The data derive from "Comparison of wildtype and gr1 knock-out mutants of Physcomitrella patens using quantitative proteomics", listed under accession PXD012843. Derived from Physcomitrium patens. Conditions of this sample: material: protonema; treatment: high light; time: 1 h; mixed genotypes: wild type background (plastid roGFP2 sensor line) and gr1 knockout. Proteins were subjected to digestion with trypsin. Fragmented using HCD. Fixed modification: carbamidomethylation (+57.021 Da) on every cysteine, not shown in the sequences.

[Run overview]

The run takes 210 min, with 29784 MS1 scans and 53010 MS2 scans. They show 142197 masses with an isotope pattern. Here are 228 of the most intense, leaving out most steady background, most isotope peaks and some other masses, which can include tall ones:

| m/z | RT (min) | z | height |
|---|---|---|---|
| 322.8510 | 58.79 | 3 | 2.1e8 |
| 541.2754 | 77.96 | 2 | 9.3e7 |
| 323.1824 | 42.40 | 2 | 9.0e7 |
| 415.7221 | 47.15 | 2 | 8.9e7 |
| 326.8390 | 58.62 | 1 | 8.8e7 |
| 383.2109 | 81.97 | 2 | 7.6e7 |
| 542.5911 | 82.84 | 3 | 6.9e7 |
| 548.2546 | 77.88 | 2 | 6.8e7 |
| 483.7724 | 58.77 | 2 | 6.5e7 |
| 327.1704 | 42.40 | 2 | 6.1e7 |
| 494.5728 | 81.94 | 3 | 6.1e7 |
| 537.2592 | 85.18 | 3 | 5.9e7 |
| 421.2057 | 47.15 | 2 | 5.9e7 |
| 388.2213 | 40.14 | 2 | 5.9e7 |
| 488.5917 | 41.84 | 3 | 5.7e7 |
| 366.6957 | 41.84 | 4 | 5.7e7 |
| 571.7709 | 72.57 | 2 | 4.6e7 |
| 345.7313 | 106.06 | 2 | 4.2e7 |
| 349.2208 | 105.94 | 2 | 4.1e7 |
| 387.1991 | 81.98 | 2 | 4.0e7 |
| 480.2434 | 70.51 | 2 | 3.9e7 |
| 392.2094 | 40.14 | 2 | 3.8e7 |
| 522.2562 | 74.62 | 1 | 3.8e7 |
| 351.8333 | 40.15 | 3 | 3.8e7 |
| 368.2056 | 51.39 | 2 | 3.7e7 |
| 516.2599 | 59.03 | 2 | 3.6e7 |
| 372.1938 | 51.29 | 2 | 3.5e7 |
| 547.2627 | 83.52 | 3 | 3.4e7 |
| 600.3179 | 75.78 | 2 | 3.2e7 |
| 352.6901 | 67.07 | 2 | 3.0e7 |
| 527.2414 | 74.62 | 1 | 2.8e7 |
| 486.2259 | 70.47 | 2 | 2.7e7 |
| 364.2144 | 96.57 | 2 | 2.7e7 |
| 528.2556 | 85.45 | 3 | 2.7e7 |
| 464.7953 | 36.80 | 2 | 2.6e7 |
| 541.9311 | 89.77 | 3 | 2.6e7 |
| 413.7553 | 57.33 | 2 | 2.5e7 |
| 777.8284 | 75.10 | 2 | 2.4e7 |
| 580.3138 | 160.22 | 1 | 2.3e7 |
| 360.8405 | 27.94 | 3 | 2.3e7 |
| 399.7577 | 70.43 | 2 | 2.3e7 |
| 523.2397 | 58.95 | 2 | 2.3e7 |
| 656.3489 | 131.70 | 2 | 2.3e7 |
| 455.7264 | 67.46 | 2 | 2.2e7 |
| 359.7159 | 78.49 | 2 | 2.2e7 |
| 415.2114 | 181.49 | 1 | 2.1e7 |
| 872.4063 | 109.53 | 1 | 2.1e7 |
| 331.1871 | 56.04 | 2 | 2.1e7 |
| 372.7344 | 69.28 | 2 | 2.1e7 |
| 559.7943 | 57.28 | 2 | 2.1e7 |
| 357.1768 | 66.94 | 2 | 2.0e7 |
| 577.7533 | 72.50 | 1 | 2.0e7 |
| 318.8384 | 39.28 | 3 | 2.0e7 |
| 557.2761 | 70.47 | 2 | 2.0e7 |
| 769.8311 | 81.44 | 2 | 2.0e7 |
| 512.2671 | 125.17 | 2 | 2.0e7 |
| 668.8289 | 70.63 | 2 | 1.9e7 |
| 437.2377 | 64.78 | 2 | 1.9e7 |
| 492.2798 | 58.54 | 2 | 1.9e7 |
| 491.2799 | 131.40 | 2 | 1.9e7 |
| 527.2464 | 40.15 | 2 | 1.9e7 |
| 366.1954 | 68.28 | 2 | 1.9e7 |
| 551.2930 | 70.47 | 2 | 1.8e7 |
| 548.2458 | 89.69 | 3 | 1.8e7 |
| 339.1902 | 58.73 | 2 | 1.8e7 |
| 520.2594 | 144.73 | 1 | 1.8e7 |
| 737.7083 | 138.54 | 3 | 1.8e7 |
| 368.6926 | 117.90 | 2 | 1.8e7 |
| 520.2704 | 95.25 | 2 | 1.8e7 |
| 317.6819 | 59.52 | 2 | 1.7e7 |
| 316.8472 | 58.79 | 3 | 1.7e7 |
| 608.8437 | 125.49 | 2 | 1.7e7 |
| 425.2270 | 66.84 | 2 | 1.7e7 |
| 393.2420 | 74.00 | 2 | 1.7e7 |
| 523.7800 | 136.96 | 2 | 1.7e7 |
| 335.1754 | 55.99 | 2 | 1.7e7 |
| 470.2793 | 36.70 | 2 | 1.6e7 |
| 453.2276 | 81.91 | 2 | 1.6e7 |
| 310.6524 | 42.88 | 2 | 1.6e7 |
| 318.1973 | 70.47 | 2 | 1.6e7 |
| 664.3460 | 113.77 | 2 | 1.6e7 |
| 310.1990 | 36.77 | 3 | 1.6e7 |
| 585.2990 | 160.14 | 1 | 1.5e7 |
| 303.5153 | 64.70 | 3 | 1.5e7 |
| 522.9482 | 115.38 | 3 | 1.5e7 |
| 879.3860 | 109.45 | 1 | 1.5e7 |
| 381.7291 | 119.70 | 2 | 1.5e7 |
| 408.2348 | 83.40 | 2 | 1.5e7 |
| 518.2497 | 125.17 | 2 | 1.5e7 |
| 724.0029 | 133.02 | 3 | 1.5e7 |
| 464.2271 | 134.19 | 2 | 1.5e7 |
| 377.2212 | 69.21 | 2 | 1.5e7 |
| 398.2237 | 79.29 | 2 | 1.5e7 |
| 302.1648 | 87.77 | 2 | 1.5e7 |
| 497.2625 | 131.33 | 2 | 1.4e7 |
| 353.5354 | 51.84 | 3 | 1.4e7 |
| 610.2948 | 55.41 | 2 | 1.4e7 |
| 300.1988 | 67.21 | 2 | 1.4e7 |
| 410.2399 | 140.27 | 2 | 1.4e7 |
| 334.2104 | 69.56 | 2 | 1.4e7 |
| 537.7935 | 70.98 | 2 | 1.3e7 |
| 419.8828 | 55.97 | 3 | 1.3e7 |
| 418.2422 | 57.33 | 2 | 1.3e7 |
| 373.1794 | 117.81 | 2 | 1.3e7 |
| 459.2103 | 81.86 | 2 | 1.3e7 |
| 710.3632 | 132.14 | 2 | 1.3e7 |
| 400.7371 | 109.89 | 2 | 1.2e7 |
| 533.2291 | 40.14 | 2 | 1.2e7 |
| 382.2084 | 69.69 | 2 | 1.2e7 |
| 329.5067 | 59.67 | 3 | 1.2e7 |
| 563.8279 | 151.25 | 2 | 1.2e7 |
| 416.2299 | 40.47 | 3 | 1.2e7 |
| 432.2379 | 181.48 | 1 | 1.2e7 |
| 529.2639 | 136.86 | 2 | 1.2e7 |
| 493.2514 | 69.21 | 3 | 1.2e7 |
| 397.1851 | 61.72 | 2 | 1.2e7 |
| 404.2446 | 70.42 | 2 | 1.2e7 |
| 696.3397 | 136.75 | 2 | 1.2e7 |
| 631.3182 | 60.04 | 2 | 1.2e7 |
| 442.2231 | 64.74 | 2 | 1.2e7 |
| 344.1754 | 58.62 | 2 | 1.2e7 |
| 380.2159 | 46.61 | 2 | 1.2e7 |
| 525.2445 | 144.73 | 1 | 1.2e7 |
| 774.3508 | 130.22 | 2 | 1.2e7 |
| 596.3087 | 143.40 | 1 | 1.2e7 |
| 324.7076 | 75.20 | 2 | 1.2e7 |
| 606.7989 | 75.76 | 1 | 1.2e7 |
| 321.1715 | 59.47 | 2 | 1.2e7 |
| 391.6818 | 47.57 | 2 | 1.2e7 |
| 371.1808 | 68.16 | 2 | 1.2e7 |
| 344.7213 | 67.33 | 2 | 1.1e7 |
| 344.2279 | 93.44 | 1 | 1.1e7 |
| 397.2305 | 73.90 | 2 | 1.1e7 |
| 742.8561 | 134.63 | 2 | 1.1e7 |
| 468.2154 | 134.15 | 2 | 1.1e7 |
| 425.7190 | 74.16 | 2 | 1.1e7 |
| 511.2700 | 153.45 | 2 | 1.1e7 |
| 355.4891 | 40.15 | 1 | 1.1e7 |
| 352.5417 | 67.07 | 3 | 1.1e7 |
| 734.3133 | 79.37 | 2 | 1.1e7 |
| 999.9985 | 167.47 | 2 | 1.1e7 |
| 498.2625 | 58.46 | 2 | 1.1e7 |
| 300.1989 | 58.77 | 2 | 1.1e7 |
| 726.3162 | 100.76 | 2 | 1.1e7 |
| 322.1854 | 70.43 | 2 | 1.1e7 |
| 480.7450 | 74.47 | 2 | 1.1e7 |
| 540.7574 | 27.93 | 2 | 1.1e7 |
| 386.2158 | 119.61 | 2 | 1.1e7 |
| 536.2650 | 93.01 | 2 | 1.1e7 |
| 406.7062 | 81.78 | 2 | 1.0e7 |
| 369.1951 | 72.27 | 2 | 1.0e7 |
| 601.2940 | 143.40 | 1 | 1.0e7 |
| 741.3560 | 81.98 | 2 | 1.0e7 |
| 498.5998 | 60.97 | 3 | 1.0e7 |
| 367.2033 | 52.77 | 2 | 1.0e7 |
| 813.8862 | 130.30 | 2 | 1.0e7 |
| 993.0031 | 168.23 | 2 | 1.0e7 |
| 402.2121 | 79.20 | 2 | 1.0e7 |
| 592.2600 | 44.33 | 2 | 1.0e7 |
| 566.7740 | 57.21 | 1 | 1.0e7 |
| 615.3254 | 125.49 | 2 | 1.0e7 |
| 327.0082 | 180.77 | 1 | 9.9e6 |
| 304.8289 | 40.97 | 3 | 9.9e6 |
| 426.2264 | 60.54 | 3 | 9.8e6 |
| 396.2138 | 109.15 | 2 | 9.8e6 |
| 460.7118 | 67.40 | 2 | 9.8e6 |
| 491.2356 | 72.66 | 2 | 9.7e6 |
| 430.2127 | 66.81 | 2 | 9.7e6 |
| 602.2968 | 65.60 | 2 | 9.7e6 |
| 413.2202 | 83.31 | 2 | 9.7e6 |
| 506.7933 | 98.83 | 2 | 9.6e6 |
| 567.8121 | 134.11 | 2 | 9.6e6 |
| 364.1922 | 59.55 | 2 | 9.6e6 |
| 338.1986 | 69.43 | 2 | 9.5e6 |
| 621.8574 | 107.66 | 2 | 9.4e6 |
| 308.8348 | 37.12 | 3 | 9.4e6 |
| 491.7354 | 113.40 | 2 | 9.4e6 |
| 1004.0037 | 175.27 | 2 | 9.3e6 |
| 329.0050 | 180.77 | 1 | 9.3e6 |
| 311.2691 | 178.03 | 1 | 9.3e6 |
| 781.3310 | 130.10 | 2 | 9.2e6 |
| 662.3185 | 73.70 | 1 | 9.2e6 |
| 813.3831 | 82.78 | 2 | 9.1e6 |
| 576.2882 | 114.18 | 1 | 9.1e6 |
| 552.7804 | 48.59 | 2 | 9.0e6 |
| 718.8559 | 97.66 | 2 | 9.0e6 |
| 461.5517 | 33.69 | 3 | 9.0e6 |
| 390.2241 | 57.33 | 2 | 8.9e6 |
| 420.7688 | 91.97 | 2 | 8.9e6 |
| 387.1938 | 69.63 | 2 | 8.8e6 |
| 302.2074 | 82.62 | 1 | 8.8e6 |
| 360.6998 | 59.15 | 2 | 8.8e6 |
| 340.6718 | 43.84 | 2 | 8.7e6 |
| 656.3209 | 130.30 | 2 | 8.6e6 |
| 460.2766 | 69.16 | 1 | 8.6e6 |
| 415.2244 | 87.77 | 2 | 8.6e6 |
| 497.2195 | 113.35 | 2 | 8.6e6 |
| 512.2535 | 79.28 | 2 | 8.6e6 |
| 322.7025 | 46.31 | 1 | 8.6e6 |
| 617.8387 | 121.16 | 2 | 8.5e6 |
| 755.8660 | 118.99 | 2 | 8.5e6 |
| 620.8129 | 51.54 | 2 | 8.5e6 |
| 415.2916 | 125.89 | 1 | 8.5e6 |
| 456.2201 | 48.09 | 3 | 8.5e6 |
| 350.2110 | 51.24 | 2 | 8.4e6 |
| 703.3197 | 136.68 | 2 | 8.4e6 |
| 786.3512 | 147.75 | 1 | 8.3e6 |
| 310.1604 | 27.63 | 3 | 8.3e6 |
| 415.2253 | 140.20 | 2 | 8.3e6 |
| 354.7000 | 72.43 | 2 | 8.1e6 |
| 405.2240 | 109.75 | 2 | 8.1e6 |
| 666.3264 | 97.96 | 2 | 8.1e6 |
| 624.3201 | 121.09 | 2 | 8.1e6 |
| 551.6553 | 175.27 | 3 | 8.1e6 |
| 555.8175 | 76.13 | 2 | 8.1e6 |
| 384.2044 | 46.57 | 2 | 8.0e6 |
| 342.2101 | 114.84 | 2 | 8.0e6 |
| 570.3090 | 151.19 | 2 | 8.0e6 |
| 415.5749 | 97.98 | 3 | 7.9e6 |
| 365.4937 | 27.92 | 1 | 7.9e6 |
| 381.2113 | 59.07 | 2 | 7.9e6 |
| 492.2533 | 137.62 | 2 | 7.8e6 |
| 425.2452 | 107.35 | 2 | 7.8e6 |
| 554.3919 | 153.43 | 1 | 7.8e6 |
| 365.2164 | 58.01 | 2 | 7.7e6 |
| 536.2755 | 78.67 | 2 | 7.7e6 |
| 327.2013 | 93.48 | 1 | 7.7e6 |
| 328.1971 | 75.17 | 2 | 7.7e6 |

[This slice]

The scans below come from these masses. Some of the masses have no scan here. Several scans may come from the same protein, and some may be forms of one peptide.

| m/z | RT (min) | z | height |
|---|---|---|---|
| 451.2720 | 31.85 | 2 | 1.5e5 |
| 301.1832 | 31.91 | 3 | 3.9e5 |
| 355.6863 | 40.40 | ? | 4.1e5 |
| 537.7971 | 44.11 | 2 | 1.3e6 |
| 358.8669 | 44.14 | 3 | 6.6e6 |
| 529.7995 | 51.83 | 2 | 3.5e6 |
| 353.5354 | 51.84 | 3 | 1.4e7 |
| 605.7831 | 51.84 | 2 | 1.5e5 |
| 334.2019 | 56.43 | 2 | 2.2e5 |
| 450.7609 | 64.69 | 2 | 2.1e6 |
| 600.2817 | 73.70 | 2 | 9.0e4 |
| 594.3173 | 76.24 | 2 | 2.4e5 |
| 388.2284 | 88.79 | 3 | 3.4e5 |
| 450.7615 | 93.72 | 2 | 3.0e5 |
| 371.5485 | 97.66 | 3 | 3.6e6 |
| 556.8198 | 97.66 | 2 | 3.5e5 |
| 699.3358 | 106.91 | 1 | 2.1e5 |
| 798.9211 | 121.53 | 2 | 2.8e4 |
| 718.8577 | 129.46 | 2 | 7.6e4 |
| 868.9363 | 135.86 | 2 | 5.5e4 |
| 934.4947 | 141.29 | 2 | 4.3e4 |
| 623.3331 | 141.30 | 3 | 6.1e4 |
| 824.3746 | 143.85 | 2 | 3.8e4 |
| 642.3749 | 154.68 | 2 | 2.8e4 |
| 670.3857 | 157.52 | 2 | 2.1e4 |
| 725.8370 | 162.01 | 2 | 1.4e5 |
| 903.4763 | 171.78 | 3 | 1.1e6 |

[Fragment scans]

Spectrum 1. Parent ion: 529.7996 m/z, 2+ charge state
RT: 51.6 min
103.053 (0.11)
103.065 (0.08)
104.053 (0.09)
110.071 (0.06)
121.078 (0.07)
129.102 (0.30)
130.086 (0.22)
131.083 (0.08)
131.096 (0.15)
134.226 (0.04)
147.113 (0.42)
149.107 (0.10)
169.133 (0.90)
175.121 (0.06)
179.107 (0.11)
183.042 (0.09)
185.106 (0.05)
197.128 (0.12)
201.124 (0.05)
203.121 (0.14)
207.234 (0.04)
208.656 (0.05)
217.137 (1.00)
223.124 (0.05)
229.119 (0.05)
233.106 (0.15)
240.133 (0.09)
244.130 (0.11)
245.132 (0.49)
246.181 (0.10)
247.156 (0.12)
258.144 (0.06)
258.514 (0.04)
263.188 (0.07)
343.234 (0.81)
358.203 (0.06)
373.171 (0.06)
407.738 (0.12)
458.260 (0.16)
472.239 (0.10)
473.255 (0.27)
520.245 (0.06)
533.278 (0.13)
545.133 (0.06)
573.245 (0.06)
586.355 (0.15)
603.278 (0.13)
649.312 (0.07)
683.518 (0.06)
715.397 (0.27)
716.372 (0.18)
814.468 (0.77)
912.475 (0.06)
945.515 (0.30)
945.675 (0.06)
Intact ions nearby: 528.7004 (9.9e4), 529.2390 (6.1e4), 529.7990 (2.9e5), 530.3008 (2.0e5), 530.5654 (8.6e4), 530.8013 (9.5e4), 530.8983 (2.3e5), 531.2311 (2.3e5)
Assignment: IMVEKDPVK, almost certain
Matched peaks: 147.113: y1 +K, 246.181: y2 +V, 343.234: y3 +P, 458.260: y4 +D, 586.355: y5 +K, 715.397: y6 +E, 358.203: y6(2+), 814.468: y7 +V, 407.738: y7(2+), 945.515: y8 +M, 473.255: y8(2+), 245.132: b2 +IM, 716.372: b6, 912.475: b8 +PV, 129.102: y1-18, 130.086: y1-17, 217.137: a2, 169.133: PV-28 internal, 197.128: PV internal, 201.124: VE-28 internal, 229.119: VE internal, 240.133: EK-18 internal, 244.130: KD internal, 258.144: EK internal, 373.171: EKD internal, 472.239: VEKD internal, 104.053: imm(M)

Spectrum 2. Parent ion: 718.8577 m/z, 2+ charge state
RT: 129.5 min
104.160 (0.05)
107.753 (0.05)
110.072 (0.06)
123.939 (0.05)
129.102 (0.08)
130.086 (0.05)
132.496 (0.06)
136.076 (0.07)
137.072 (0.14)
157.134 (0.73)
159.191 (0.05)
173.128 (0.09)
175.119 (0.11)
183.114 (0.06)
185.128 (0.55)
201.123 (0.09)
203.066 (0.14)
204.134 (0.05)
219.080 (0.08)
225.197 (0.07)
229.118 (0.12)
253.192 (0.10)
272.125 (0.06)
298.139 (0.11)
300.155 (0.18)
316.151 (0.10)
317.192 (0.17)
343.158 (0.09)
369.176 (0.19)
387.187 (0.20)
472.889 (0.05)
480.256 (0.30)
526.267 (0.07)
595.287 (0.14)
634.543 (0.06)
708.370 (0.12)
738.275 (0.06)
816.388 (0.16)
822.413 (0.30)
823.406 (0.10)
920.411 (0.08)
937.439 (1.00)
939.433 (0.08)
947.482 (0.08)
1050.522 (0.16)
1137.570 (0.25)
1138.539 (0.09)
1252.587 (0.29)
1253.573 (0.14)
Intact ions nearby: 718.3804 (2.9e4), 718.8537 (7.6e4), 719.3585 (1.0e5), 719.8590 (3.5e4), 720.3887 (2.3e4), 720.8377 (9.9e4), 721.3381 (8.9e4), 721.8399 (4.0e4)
Assignment: ALDSLN[Deamidated]NLDYAAR, highly likely or ALDSLNN[Deamidated]LDYAAR, less likely
Matched peaks under the best match: 175.119: y1 +R, 317.192: y3 +AA, 480.256: y4 +Y, 595.287: y5 +D, 708.370: y6 +L, 822.413: y7 +N, 937.439: y8 +N[Deamidated], 1050.522: y9 +L, 1252.587: y11 +DS, 185.128: b2 +AL, 300.155: b3 +D, 387.187: b4 +S, 920.411: y8-17, 369.176: b4-18, 939.433: b9-18, 157.134: a2, 173.128: SL-28 internal, 183.114: SL-18 internal, 201.123: SL internal, 203.066: DS internal, 229.118: LD internal, 298.139: LDS-18 internal, 316.151: LDS internal, 136.076: imm(Y)

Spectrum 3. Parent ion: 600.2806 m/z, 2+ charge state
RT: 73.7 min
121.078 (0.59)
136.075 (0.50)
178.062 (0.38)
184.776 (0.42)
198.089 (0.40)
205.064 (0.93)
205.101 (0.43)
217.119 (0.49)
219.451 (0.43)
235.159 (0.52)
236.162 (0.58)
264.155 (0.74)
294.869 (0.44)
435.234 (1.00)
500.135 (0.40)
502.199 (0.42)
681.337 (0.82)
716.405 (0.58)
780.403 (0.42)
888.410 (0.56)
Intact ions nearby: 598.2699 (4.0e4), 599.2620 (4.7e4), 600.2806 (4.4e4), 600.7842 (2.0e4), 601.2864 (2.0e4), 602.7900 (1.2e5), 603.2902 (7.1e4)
Assignment: M[Oxidation]GSQVM[Oxidation]VPYR, highly likely
Matched peaks: 435.234: y3 +PYR, 681.337: y5 +M[Oxidation]V, 780.403: y6 +V, 205.064: b2 +M[Oxidation]G, 716.405: y6-64, 502.199: b5-17, 136.075: imm(Y)

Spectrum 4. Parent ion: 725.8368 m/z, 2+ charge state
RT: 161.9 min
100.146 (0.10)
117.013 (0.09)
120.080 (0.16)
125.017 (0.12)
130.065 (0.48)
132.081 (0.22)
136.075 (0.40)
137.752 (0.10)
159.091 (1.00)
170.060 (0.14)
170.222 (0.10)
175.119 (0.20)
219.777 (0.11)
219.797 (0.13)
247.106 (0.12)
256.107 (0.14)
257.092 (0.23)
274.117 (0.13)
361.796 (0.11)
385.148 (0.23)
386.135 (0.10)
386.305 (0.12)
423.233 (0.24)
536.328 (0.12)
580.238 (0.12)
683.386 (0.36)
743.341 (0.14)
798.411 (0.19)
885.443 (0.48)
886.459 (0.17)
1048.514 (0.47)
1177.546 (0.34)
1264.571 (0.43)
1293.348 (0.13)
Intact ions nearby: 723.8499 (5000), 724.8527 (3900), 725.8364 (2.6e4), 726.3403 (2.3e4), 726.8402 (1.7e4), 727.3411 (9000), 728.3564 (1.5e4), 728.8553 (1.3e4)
Assignment: WSEYSDFLTFR, almost certain
Matched peaks: 175.119: y1 +R, 423.233: y3 +TF, 683.386: y5 +FL, 798.411: y6 +D, 885.443: y7 +S, 1048.514: y8 +Y, 1177.546: y9 +E, 1264.571: y10 +S, 274.117: b2 +WS, 256.107: b2-18, 385.148: b3-18, 120.080: imm(F), 136.075: imm(Y), 159.091: imm(W)

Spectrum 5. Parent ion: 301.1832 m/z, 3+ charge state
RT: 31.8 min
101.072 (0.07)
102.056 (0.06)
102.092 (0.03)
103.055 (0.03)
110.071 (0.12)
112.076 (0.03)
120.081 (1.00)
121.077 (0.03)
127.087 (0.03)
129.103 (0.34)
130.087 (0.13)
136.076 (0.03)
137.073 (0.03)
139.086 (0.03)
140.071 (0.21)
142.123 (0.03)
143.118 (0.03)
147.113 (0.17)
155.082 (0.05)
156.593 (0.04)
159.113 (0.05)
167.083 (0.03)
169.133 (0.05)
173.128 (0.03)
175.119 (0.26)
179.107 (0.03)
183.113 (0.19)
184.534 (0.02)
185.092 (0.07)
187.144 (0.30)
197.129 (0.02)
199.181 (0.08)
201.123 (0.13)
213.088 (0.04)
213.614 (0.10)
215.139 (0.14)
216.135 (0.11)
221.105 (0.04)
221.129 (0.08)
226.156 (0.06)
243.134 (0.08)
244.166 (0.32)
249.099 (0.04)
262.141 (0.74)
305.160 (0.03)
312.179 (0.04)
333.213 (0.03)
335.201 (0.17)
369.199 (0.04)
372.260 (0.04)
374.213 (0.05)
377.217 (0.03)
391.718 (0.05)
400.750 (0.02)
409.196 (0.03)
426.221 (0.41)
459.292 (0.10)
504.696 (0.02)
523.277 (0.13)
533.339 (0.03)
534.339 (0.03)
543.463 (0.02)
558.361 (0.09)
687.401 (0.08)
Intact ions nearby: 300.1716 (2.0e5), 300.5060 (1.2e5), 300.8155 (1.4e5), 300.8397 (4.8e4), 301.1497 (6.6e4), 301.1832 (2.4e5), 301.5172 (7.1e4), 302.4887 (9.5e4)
Assignment: TIEVSKPK, almost certain
Matched peaks: 147.113: y1 +K, 244.166: y2 +P, 372.260: y3 +K, 459.292: y4 +S, 558.361: y5 +V, 687.401: y6 +E, 400.750: y7(2+) +I, 215.139: b2 +TI, 129.103: y1-18, 130.087: y1-17, 226.156: y2-18, 335.201: y6-18(2+), 197.129: b2-18, 187.144: a2, 102.056: imm(E)

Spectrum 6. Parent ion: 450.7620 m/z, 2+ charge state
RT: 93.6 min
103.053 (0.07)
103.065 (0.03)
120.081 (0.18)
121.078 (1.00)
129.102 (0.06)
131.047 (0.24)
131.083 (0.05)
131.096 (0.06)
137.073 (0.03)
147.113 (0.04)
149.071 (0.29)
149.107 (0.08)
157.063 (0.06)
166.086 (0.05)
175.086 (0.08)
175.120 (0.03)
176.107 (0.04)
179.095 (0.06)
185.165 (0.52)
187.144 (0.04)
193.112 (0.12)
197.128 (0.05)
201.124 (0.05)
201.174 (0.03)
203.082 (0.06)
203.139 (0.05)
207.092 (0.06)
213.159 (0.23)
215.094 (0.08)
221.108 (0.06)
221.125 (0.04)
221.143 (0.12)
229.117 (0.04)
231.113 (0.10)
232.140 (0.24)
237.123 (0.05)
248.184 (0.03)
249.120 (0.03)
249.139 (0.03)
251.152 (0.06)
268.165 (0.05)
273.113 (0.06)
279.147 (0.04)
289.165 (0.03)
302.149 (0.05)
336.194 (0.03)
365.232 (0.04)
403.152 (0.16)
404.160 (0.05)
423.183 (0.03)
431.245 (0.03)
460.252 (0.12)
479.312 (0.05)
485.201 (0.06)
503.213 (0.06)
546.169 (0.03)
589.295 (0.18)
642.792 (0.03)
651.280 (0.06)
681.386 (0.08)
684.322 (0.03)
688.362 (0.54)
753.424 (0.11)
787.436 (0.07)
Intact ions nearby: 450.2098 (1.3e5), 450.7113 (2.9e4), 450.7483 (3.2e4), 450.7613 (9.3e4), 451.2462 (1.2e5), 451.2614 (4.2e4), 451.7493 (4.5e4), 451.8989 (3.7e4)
Assignment: IVVEEGVR, more likely than not
Matched peaks: 175.120: y1 +R, 460.252: y4 +EGV, 589.295: y5 +E, 688.362: y6 +V, 787.436: y7 +V, 213.159: b2 +IV, 185.165: a2

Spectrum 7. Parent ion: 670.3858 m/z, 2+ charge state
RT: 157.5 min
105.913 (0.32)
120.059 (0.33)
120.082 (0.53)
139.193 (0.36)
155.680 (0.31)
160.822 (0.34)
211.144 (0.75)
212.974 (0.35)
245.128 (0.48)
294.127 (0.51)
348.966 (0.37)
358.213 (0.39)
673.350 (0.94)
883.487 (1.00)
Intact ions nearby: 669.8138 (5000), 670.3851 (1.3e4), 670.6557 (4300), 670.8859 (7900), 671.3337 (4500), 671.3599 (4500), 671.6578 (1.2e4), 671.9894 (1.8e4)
Assignment: LPFVPIPGDGLSK, highly likely
Matched peaks: 673.350: y7, 883.487: y9 +PI, 211.144: b2 +LP, 358.213: b3 +F, 245.128: PF internal, 120.082: imm(F)

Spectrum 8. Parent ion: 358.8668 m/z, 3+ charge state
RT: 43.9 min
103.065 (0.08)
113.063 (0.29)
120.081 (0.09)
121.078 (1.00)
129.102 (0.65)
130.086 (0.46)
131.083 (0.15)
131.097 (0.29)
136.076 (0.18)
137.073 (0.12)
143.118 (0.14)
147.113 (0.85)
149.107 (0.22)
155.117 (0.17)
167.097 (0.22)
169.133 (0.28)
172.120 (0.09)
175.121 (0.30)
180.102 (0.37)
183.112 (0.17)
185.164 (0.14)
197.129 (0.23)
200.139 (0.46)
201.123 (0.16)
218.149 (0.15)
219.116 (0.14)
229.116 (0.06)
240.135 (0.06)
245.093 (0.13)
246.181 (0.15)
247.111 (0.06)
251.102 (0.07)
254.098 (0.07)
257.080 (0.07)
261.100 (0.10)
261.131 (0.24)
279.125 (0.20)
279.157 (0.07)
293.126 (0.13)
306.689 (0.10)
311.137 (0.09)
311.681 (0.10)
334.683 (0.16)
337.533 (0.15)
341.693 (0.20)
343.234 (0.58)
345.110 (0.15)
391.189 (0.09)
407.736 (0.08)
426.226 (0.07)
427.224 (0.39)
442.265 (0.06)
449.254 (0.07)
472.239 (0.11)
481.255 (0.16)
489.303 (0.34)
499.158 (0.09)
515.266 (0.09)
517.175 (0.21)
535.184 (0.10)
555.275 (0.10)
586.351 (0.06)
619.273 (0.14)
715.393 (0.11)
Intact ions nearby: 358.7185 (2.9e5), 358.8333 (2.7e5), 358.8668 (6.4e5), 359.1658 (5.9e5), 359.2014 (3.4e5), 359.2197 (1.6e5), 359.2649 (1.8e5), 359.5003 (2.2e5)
Relative to scan 1, this peptide measures about 15.99 Da heavier. Recurring here: scan 1's y1, y2, y3, y5, y6 and y7(2+). Shifted by that mass, divided by the ion's charge: scan 1's y8(2+) to 481.255.
Assignment: IM[Oxidation]VEKDPVK, almost certain
Matched peaks: 147.113: y1 +K, 246.181: y2 +V, 343.234: y3 +P, 172.120: y3(2+), 586.351: y5 +KD, 715.393: y6 +E, 407.736: y7(2+) +V, 481.255: y8(2+) +M[Oxidation], 129.102: y1-18, 130.086: y1-17, 449.254: y8-64(2+), 197.129: b2-64, 337.533: precursor-64(3+), 472.239: VEKD internal

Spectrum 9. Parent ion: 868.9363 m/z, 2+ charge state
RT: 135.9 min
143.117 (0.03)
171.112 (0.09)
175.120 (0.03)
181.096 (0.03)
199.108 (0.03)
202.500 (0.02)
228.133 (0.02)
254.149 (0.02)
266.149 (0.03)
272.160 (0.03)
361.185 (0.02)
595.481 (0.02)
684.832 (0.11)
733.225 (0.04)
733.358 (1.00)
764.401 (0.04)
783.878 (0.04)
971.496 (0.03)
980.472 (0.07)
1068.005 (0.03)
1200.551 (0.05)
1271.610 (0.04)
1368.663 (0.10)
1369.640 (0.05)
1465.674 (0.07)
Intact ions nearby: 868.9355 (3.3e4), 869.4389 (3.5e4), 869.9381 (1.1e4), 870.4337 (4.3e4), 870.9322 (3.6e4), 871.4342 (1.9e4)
Assignment: GLTPPAGYSEGFTGNLR, almost certain
Matched peaks: 175.120: y1 +R, 764.401: y7, 980.472: y9 +SE, 1200.551: y11 +GY, 1271.610: y12 +A, 1368.663: y13 +P, 684.832: y13(2+), 733.358: y14(2+) +P, 783.878: y15(2+) +T, 171.112: b2 +GL, 272.160: b3 +T, 254.149: b3-18, 143.117: a2, 181.096: TP-18 internal, 199.108: TP internal, 228.133: NL internal, 266.149: PPA internal

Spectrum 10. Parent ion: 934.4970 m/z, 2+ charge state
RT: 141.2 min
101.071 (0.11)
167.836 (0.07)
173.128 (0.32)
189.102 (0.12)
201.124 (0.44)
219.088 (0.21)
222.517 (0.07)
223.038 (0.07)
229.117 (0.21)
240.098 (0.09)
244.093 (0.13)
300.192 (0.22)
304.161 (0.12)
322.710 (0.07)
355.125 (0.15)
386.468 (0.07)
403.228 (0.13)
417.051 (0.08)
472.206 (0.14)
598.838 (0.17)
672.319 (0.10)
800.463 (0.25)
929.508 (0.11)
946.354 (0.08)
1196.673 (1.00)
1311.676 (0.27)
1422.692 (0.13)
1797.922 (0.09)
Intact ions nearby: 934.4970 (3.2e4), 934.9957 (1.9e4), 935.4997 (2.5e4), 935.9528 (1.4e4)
Assignment: TVVEQDPGLEGNLLVER, almost certain
Matched peaks: 304.161: y2 +ER, 403.228: y3 +V, 800.463: y7, 929.508: y8 +E, 1196.673: y11 +PGL, 598.838: y11(2+), 1311.676: y12 +D, 201.124: b2 +TV, 300.192: b3 +V, 672.319: b6 +EQD, 173.128: a2, 229.117: VE internal, 244.093: QD internal, 472.206: VEQD internal, 101.071: imm(Q)

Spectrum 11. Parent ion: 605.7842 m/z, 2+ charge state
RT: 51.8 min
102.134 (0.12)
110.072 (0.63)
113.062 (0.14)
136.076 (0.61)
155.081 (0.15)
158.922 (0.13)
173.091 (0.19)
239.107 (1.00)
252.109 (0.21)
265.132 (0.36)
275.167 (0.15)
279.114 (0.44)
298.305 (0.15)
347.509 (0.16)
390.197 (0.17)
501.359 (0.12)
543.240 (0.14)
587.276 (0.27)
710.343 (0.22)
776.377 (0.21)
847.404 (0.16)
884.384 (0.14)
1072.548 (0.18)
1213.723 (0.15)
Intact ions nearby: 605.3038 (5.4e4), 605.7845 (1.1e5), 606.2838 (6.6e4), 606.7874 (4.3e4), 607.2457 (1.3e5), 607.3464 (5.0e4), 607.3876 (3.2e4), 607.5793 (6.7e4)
Assignment: EAYASAEVDQK, highly likely
Matched peaks: 275.167: y2 +QK, 390.197: y3 +D, 776.377: y7, 847.404: y8 +A, 173.091: a2, 136.076: imm(Y)

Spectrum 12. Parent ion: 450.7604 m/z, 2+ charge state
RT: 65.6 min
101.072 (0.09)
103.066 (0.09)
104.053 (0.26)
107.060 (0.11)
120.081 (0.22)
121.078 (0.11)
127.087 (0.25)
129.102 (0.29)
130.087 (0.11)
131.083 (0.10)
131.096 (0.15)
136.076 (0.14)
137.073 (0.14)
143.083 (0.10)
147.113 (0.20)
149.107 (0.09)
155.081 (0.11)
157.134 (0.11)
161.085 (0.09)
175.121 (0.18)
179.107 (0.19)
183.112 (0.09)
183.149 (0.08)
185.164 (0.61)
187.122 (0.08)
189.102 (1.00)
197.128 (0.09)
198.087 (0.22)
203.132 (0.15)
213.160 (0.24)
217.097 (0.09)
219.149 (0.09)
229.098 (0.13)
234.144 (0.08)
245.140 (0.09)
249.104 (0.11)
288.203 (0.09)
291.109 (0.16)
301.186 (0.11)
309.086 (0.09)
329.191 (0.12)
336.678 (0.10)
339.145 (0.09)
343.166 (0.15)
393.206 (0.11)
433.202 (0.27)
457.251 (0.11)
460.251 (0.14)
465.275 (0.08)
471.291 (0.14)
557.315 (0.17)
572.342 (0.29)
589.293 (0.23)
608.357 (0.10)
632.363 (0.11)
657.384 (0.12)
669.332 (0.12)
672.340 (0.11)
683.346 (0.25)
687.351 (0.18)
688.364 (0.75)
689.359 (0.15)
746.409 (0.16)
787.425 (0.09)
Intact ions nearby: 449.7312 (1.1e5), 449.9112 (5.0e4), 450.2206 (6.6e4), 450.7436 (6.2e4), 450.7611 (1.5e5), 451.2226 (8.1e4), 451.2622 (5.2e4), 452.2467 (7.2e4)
Assignment: IVVEEGVR, highly likely
Matched peaks: 175.121: y1 +R, 460.251: y4 +EGV, 589.293: y5 +E, 688.364: y6 +V, 787.425: y7 +V, 213.160: b2 +IV, 185.164: a2

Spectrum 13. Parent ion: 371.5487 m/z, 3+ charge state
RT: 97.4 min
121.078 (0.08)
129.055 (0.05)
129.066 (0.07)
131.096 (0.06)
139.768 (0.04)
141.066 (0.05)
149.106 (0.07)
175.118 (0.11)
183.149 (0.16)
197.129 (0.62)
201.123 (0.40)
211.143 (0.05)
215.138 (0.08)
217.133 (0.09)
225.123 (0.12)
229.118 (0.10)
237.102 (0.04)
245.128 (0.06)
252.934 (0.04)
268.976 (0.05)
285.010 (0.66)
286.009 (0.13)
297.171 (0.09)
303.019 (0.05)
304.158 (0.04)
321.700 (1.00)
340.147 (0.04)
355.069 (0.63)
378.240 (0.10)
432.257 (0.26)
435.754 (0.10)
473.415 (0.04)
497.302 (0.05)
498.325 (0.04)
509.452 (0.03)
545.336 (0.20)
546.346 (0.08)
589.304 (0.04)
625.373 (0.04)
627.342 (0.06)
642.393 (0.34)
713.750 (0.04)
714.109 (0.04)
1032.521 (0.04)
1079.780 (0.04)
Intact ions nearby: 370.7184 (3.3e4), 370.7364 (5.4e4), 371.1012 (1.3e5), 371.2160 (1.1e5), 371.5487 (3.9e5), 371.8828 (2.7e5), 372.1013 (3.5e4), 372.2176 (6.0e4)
Assignment: ELDLPLKER, almost certain
Matched peaks: 175.118: y1 +R, 304.158: y2 +E, 432.257: y3 +K, 545.336: y4 +L, 642.393: y5 +P, 321.700: y5(2+), 378.240: y6(2+) +L, 435.754: y7(2+) +D, 625.373: y5-17, 225.123: b2-18, 340.147: b3-18, 215.138: a2

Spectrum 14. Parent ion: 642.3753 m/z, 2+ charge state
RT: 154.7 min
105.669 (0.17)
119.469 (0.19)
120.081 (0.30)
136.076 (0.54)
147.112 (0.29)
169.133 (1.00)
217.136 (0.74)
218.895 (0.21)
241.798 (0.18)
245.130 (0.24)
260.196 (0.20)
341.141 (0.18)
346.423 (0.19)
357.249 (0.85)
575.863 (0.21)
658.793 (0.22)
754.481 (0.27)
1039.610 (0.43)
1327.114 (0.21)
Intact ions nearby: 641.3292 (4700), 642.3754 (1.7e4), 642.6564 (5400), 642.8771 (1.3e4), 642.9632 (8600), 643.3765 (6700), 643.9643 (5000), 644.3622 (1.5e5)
Assignment: LMGDLGQIVPIK, highly likely
Matched peaks: 147.112: y1 +K, 260.196: y2 +I, 357.249: y3 +P, 754.481: y7, 1039.610: y10 +GDL, 245.130: b2 +LM, 217.136: a2

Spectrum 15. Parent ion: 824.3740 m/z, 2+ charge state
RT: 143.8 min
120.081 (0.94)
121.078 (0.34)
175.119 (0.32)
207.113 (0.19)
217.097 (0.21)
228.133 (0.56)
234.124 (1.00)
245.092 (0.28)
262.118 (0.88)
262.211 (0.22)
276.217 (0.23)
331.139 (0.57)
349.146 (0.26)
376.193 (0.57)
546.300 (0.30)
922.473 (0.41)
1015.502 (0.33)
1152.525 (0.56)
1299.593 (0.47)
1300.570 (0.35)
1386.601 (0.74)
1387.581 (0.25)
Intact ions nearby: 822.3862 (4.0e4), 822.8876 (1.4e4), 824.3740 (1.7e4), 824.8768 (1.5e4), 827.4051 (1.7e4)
Assignment: NFSFDDVNYGISNR, almost certain
Matched peaks: 175.119: y1 +R, 376.193: y3 +SN, 546.300: y5 +GI, 922.473: y8 +VNY, 1152.525: y10 +DD, 1299.593: y11 +F, 262.118: b2 +NF, 349.146: b3 +S, 245.092: b2-17, 331.139: b3-18, 234.124: a2, 120.081: imm(F)

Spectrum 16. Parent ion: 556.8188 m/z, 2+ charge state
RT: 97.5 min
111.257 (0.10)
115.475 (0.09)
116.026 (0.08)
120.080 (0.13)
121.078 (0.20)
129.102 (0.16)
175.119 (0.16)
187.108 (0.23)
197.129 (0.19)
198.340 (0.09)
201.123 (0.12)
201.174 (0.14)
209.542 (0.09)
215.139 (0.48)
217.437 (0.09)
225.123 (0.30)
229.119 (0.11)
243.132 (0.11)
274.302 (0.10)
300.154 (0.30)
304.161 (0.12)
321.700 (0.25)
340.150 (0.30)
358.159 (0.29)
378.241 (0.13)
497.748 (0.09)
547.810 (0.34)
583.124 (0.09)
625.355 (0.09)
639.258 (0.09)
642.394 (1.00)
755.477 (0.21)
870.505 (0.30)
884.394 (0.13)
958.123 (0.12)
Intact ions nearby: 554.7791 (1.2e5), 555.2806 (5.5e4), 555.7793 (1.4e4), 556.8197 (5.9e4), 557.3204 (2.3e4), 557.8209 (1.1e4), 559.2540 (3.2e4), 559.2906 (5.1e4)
The same neutral mass as scan 13, at another charge and at about the same time. Shared peaks include scan 13's y1, y2, y5, y5(2+) and y6(2+).
Assignment: ELDLPLKER, almost certain
Matched peaks: 175.119: y1 +R, 304.161: y2 +E, 642.394: y5 +PLK, 321.700: y5(2+), 755.477: y6 +L, 378.241: y6(2+), 870.505: y7 +D, 243.132: b2 +EL, 358.159: b3 +D, 225.123: b2-18, 340.150: b3-18, 215.139: a2, 547.810: precursor-18(2+), 201.123: LD-28 internal, 229.119: LD internal

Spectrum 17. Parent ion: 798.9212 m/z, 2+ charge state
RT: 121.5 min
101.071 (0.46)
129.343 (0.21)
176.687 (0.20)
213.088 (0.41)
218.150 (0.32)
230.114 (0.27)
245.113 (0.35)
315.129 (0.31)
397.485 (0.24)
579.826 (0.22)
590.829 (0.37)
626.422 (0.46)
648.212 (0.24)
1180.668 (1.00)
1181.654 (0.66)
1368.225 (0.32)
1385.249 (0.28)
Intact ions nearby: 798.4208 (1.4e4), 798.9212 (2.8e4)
Assignment: ADQTPDVQDPVVLAK as its M+1 isotope, highly likely
Matched peaks: 218.150: y2 +AK, 626.422: y6, 1180.668: y11, 590.829: y11(2+), 315.129: b3 +ADQ, 101.071: imm(Q)

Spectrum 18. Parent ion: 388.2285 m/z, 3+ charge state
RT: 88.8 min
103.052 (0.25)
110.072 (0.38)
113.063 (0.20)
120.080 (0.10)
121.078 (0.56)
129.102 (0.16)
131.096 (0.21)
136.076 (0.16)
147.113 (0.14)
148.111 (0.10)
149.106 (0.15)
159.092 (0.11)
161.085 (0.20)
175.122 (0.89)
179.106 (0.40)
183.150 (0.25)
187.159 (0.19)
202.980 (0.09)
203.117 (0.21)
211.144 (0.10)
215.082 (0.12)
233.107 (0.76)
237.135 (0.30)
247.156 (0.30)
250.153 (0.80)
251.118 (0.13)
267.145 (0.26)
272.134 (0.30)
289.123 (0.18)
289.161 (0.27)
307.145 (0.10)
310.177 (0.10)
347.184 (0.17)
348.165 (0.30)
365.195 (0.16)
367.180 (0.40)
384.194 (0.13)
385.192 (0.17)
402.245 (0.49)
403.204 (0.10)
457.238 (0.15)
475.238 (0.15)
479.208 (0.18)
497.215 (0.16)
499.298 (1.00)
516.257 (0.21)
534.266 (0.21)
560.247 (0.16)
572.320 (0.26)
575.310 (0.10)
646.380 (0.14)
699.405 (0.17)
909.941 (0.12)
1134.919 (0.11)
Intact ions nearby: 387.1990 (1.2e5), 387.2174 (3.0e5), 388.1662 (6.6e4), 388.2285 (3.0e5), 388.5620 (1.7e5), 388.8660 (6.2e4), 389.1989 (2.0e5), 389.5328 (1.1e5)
Assignment: QVHVSLPINR, almost certain
Matched peaks: 175.122: y1 +R, 289.161: y2 +N, 402.245: y3 +I, 499.298: y4 +P, 250.153: y4(2+), 699.405: y6 +SL, 365.195: b3 +QVH, 272.134: y2-17, 347.184: b3-18, 348.165: b3-17, 534.266: b5-17, 267.145: b5-18(2+), 183.150: LP-28 internal, 211.144: LP internal, 237.135: VH internal, 110.072: imm(H)

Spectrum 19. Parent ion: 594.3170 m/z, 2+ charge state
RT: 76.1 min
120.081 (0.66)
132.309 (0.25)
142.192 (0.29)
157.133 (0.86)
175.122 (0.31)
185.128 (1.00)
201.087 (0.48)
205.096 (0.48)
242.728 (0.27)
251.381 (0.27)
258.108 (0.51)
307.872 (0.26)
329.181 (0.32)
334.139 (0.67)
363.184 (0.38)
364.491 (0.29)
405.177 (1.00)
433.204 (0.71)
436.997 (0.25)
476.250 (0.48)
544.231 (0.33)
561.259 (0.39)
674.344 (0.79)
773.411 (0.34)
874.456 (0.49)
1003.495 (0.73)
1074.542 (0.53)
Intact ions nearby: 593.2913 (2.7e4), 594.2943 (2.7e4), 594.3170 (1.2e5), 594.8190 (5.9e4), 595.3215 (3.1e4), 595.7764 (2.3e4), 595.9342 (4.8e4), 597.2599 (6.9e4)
Assignment: IAETVLQGGDGK, almost certain
Matched peaks: 433.204: y5, 561.259: y6 +Q, 674.344: y7 +L, 773.411: y8 +V, 874.456: y9 +T, 1003.495: y10 +E, 1074.542: y11 +A, 185.128: b2 +IA, 544.231: y6-17, 157.133: a2, 201.087: AE internal

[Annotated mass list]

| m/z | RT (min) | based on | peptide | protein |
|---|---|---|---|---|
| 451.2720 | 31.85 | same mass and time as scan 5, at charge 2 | TIEVSKPK | Uncharacterized protein (A9T876) |
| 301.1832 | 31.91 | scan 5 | TIEVSKPK | Uncharacterized protein (A9T876) |
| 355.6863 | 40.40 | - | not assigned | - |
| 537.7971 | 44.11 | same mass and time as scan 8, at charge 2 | IM[Oxidation]VEKDPVK | psaA |
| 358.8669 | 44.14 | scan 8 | IM[Oxidation]VEKDPVK | psaA |
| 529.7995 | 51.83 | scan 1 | IMVEKDPVK | psaA |
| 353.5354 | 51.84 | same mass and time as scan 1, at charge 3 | IMVEKDPVK | psaA |
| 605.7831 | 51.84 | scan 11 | EAYASAEVDQK | Large ribosomal subunit protein eL14 domain-containing protein (A0A2K1IKD0) |
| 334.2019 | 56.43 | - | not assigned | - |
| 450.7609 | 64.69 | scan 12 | IVVEEGVR | LrgB-like protein (A9SZW4) |
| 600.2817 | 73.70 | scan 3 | M[Oxidation]GSQVM[Oxidation]VPYR | NAD-dependent epimerase/dehydratase domain-containing protein (A9SHF0) |
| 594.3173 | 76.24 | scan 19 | IAETVLQGGDGK | D-cysteine desulfhydrase (A0A2K1JDW4) |
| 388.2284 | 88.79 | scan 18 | QVHVSLPINR | psaA |
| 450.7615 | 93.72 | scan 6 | IVVEEGVR (uncertain) | LrgB-like protein (A9SZW4), if the peptide is right |
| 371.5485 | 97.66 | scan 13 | ELDLPLKER | Uncharacterized protein (A9T876) |
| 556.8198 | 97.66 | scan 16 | ELDLPLKER | Uncharacterized protein (A9T876) |
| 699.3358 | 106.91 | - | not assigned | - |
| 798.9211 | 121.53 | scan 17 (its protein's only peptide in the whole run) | ADQTPDVQDPVVLAK as its M+1 isotope | PCI domain-containing protein (A9RVN7) (rests on one peptide) |
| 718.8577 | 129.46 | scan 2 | ALDSLN[Deamidated]NLDYAAR (site uncertain) | Uncharacterized protein (A9T876) |
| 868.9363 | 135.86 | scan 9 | GLTPPAGYSEGFTGNLR | Uncharacterized protein (A0A2K1JXR7) |
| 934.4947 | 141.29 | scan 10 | TVVEQDPGLEGNLLVER | D-cysteine desulfhydrase (A0A2K1JDW4) |
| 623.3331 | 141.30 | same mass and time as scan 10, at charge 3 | TVVEQDPGLEGNLLVER | D-cysteine desulfhydrase (A0A2K1JDW4) |
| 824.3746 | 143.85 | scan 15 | NFSFDDVNYGISNR | NAD-dependent epimerase/dehydratase domain-containing protein (A9SHF0) |
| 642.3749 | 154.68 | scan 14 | LMGDLGQIVPIK | NAD-dependent epimerase/dehydratase domain-containing protein (A9SHF0) |
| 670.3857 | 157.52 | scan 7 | LPFVPIPGDGLSK | NAD-dependent epimerase/dehydratase domain-containing protein (A9SHF0) |
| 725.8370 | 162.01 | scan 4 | WSEYSDFLTFR | psaA |
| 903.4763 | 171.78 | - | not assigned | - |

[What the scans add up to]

- Scans 1, 4, 8 and 18: 3 peptides of Photosystem I P700 chlorophyll a apoprotein A1 (psaA, Q8MFA3). These scans cover residues 12-20, 214-223 and 266-276 of its 750 residues.
- Scans 2, 5, 13 and 16: 3 peptides of Uncharacterized protein (LOC112290888, A9T876). These scans cover residues 104-112, 166-173 and 186-198 of its 223 residues.
- Scans 3, 7, 14 and 15: 4 peptides of NAD-dependent epimerase/dehydratase domain-containing protein (LOC112291441, A9SHF0). These scans cover residues 96-105, 116-127, 158-171 and 245-257 of its 405 residues.
- Scans 10 and 19: 2 peptides of D-cysteine desulfhydrase (LOC112292456, A0A2K1JDW4). These scans cover residues 207-223 and 450-461 of its 465 residues.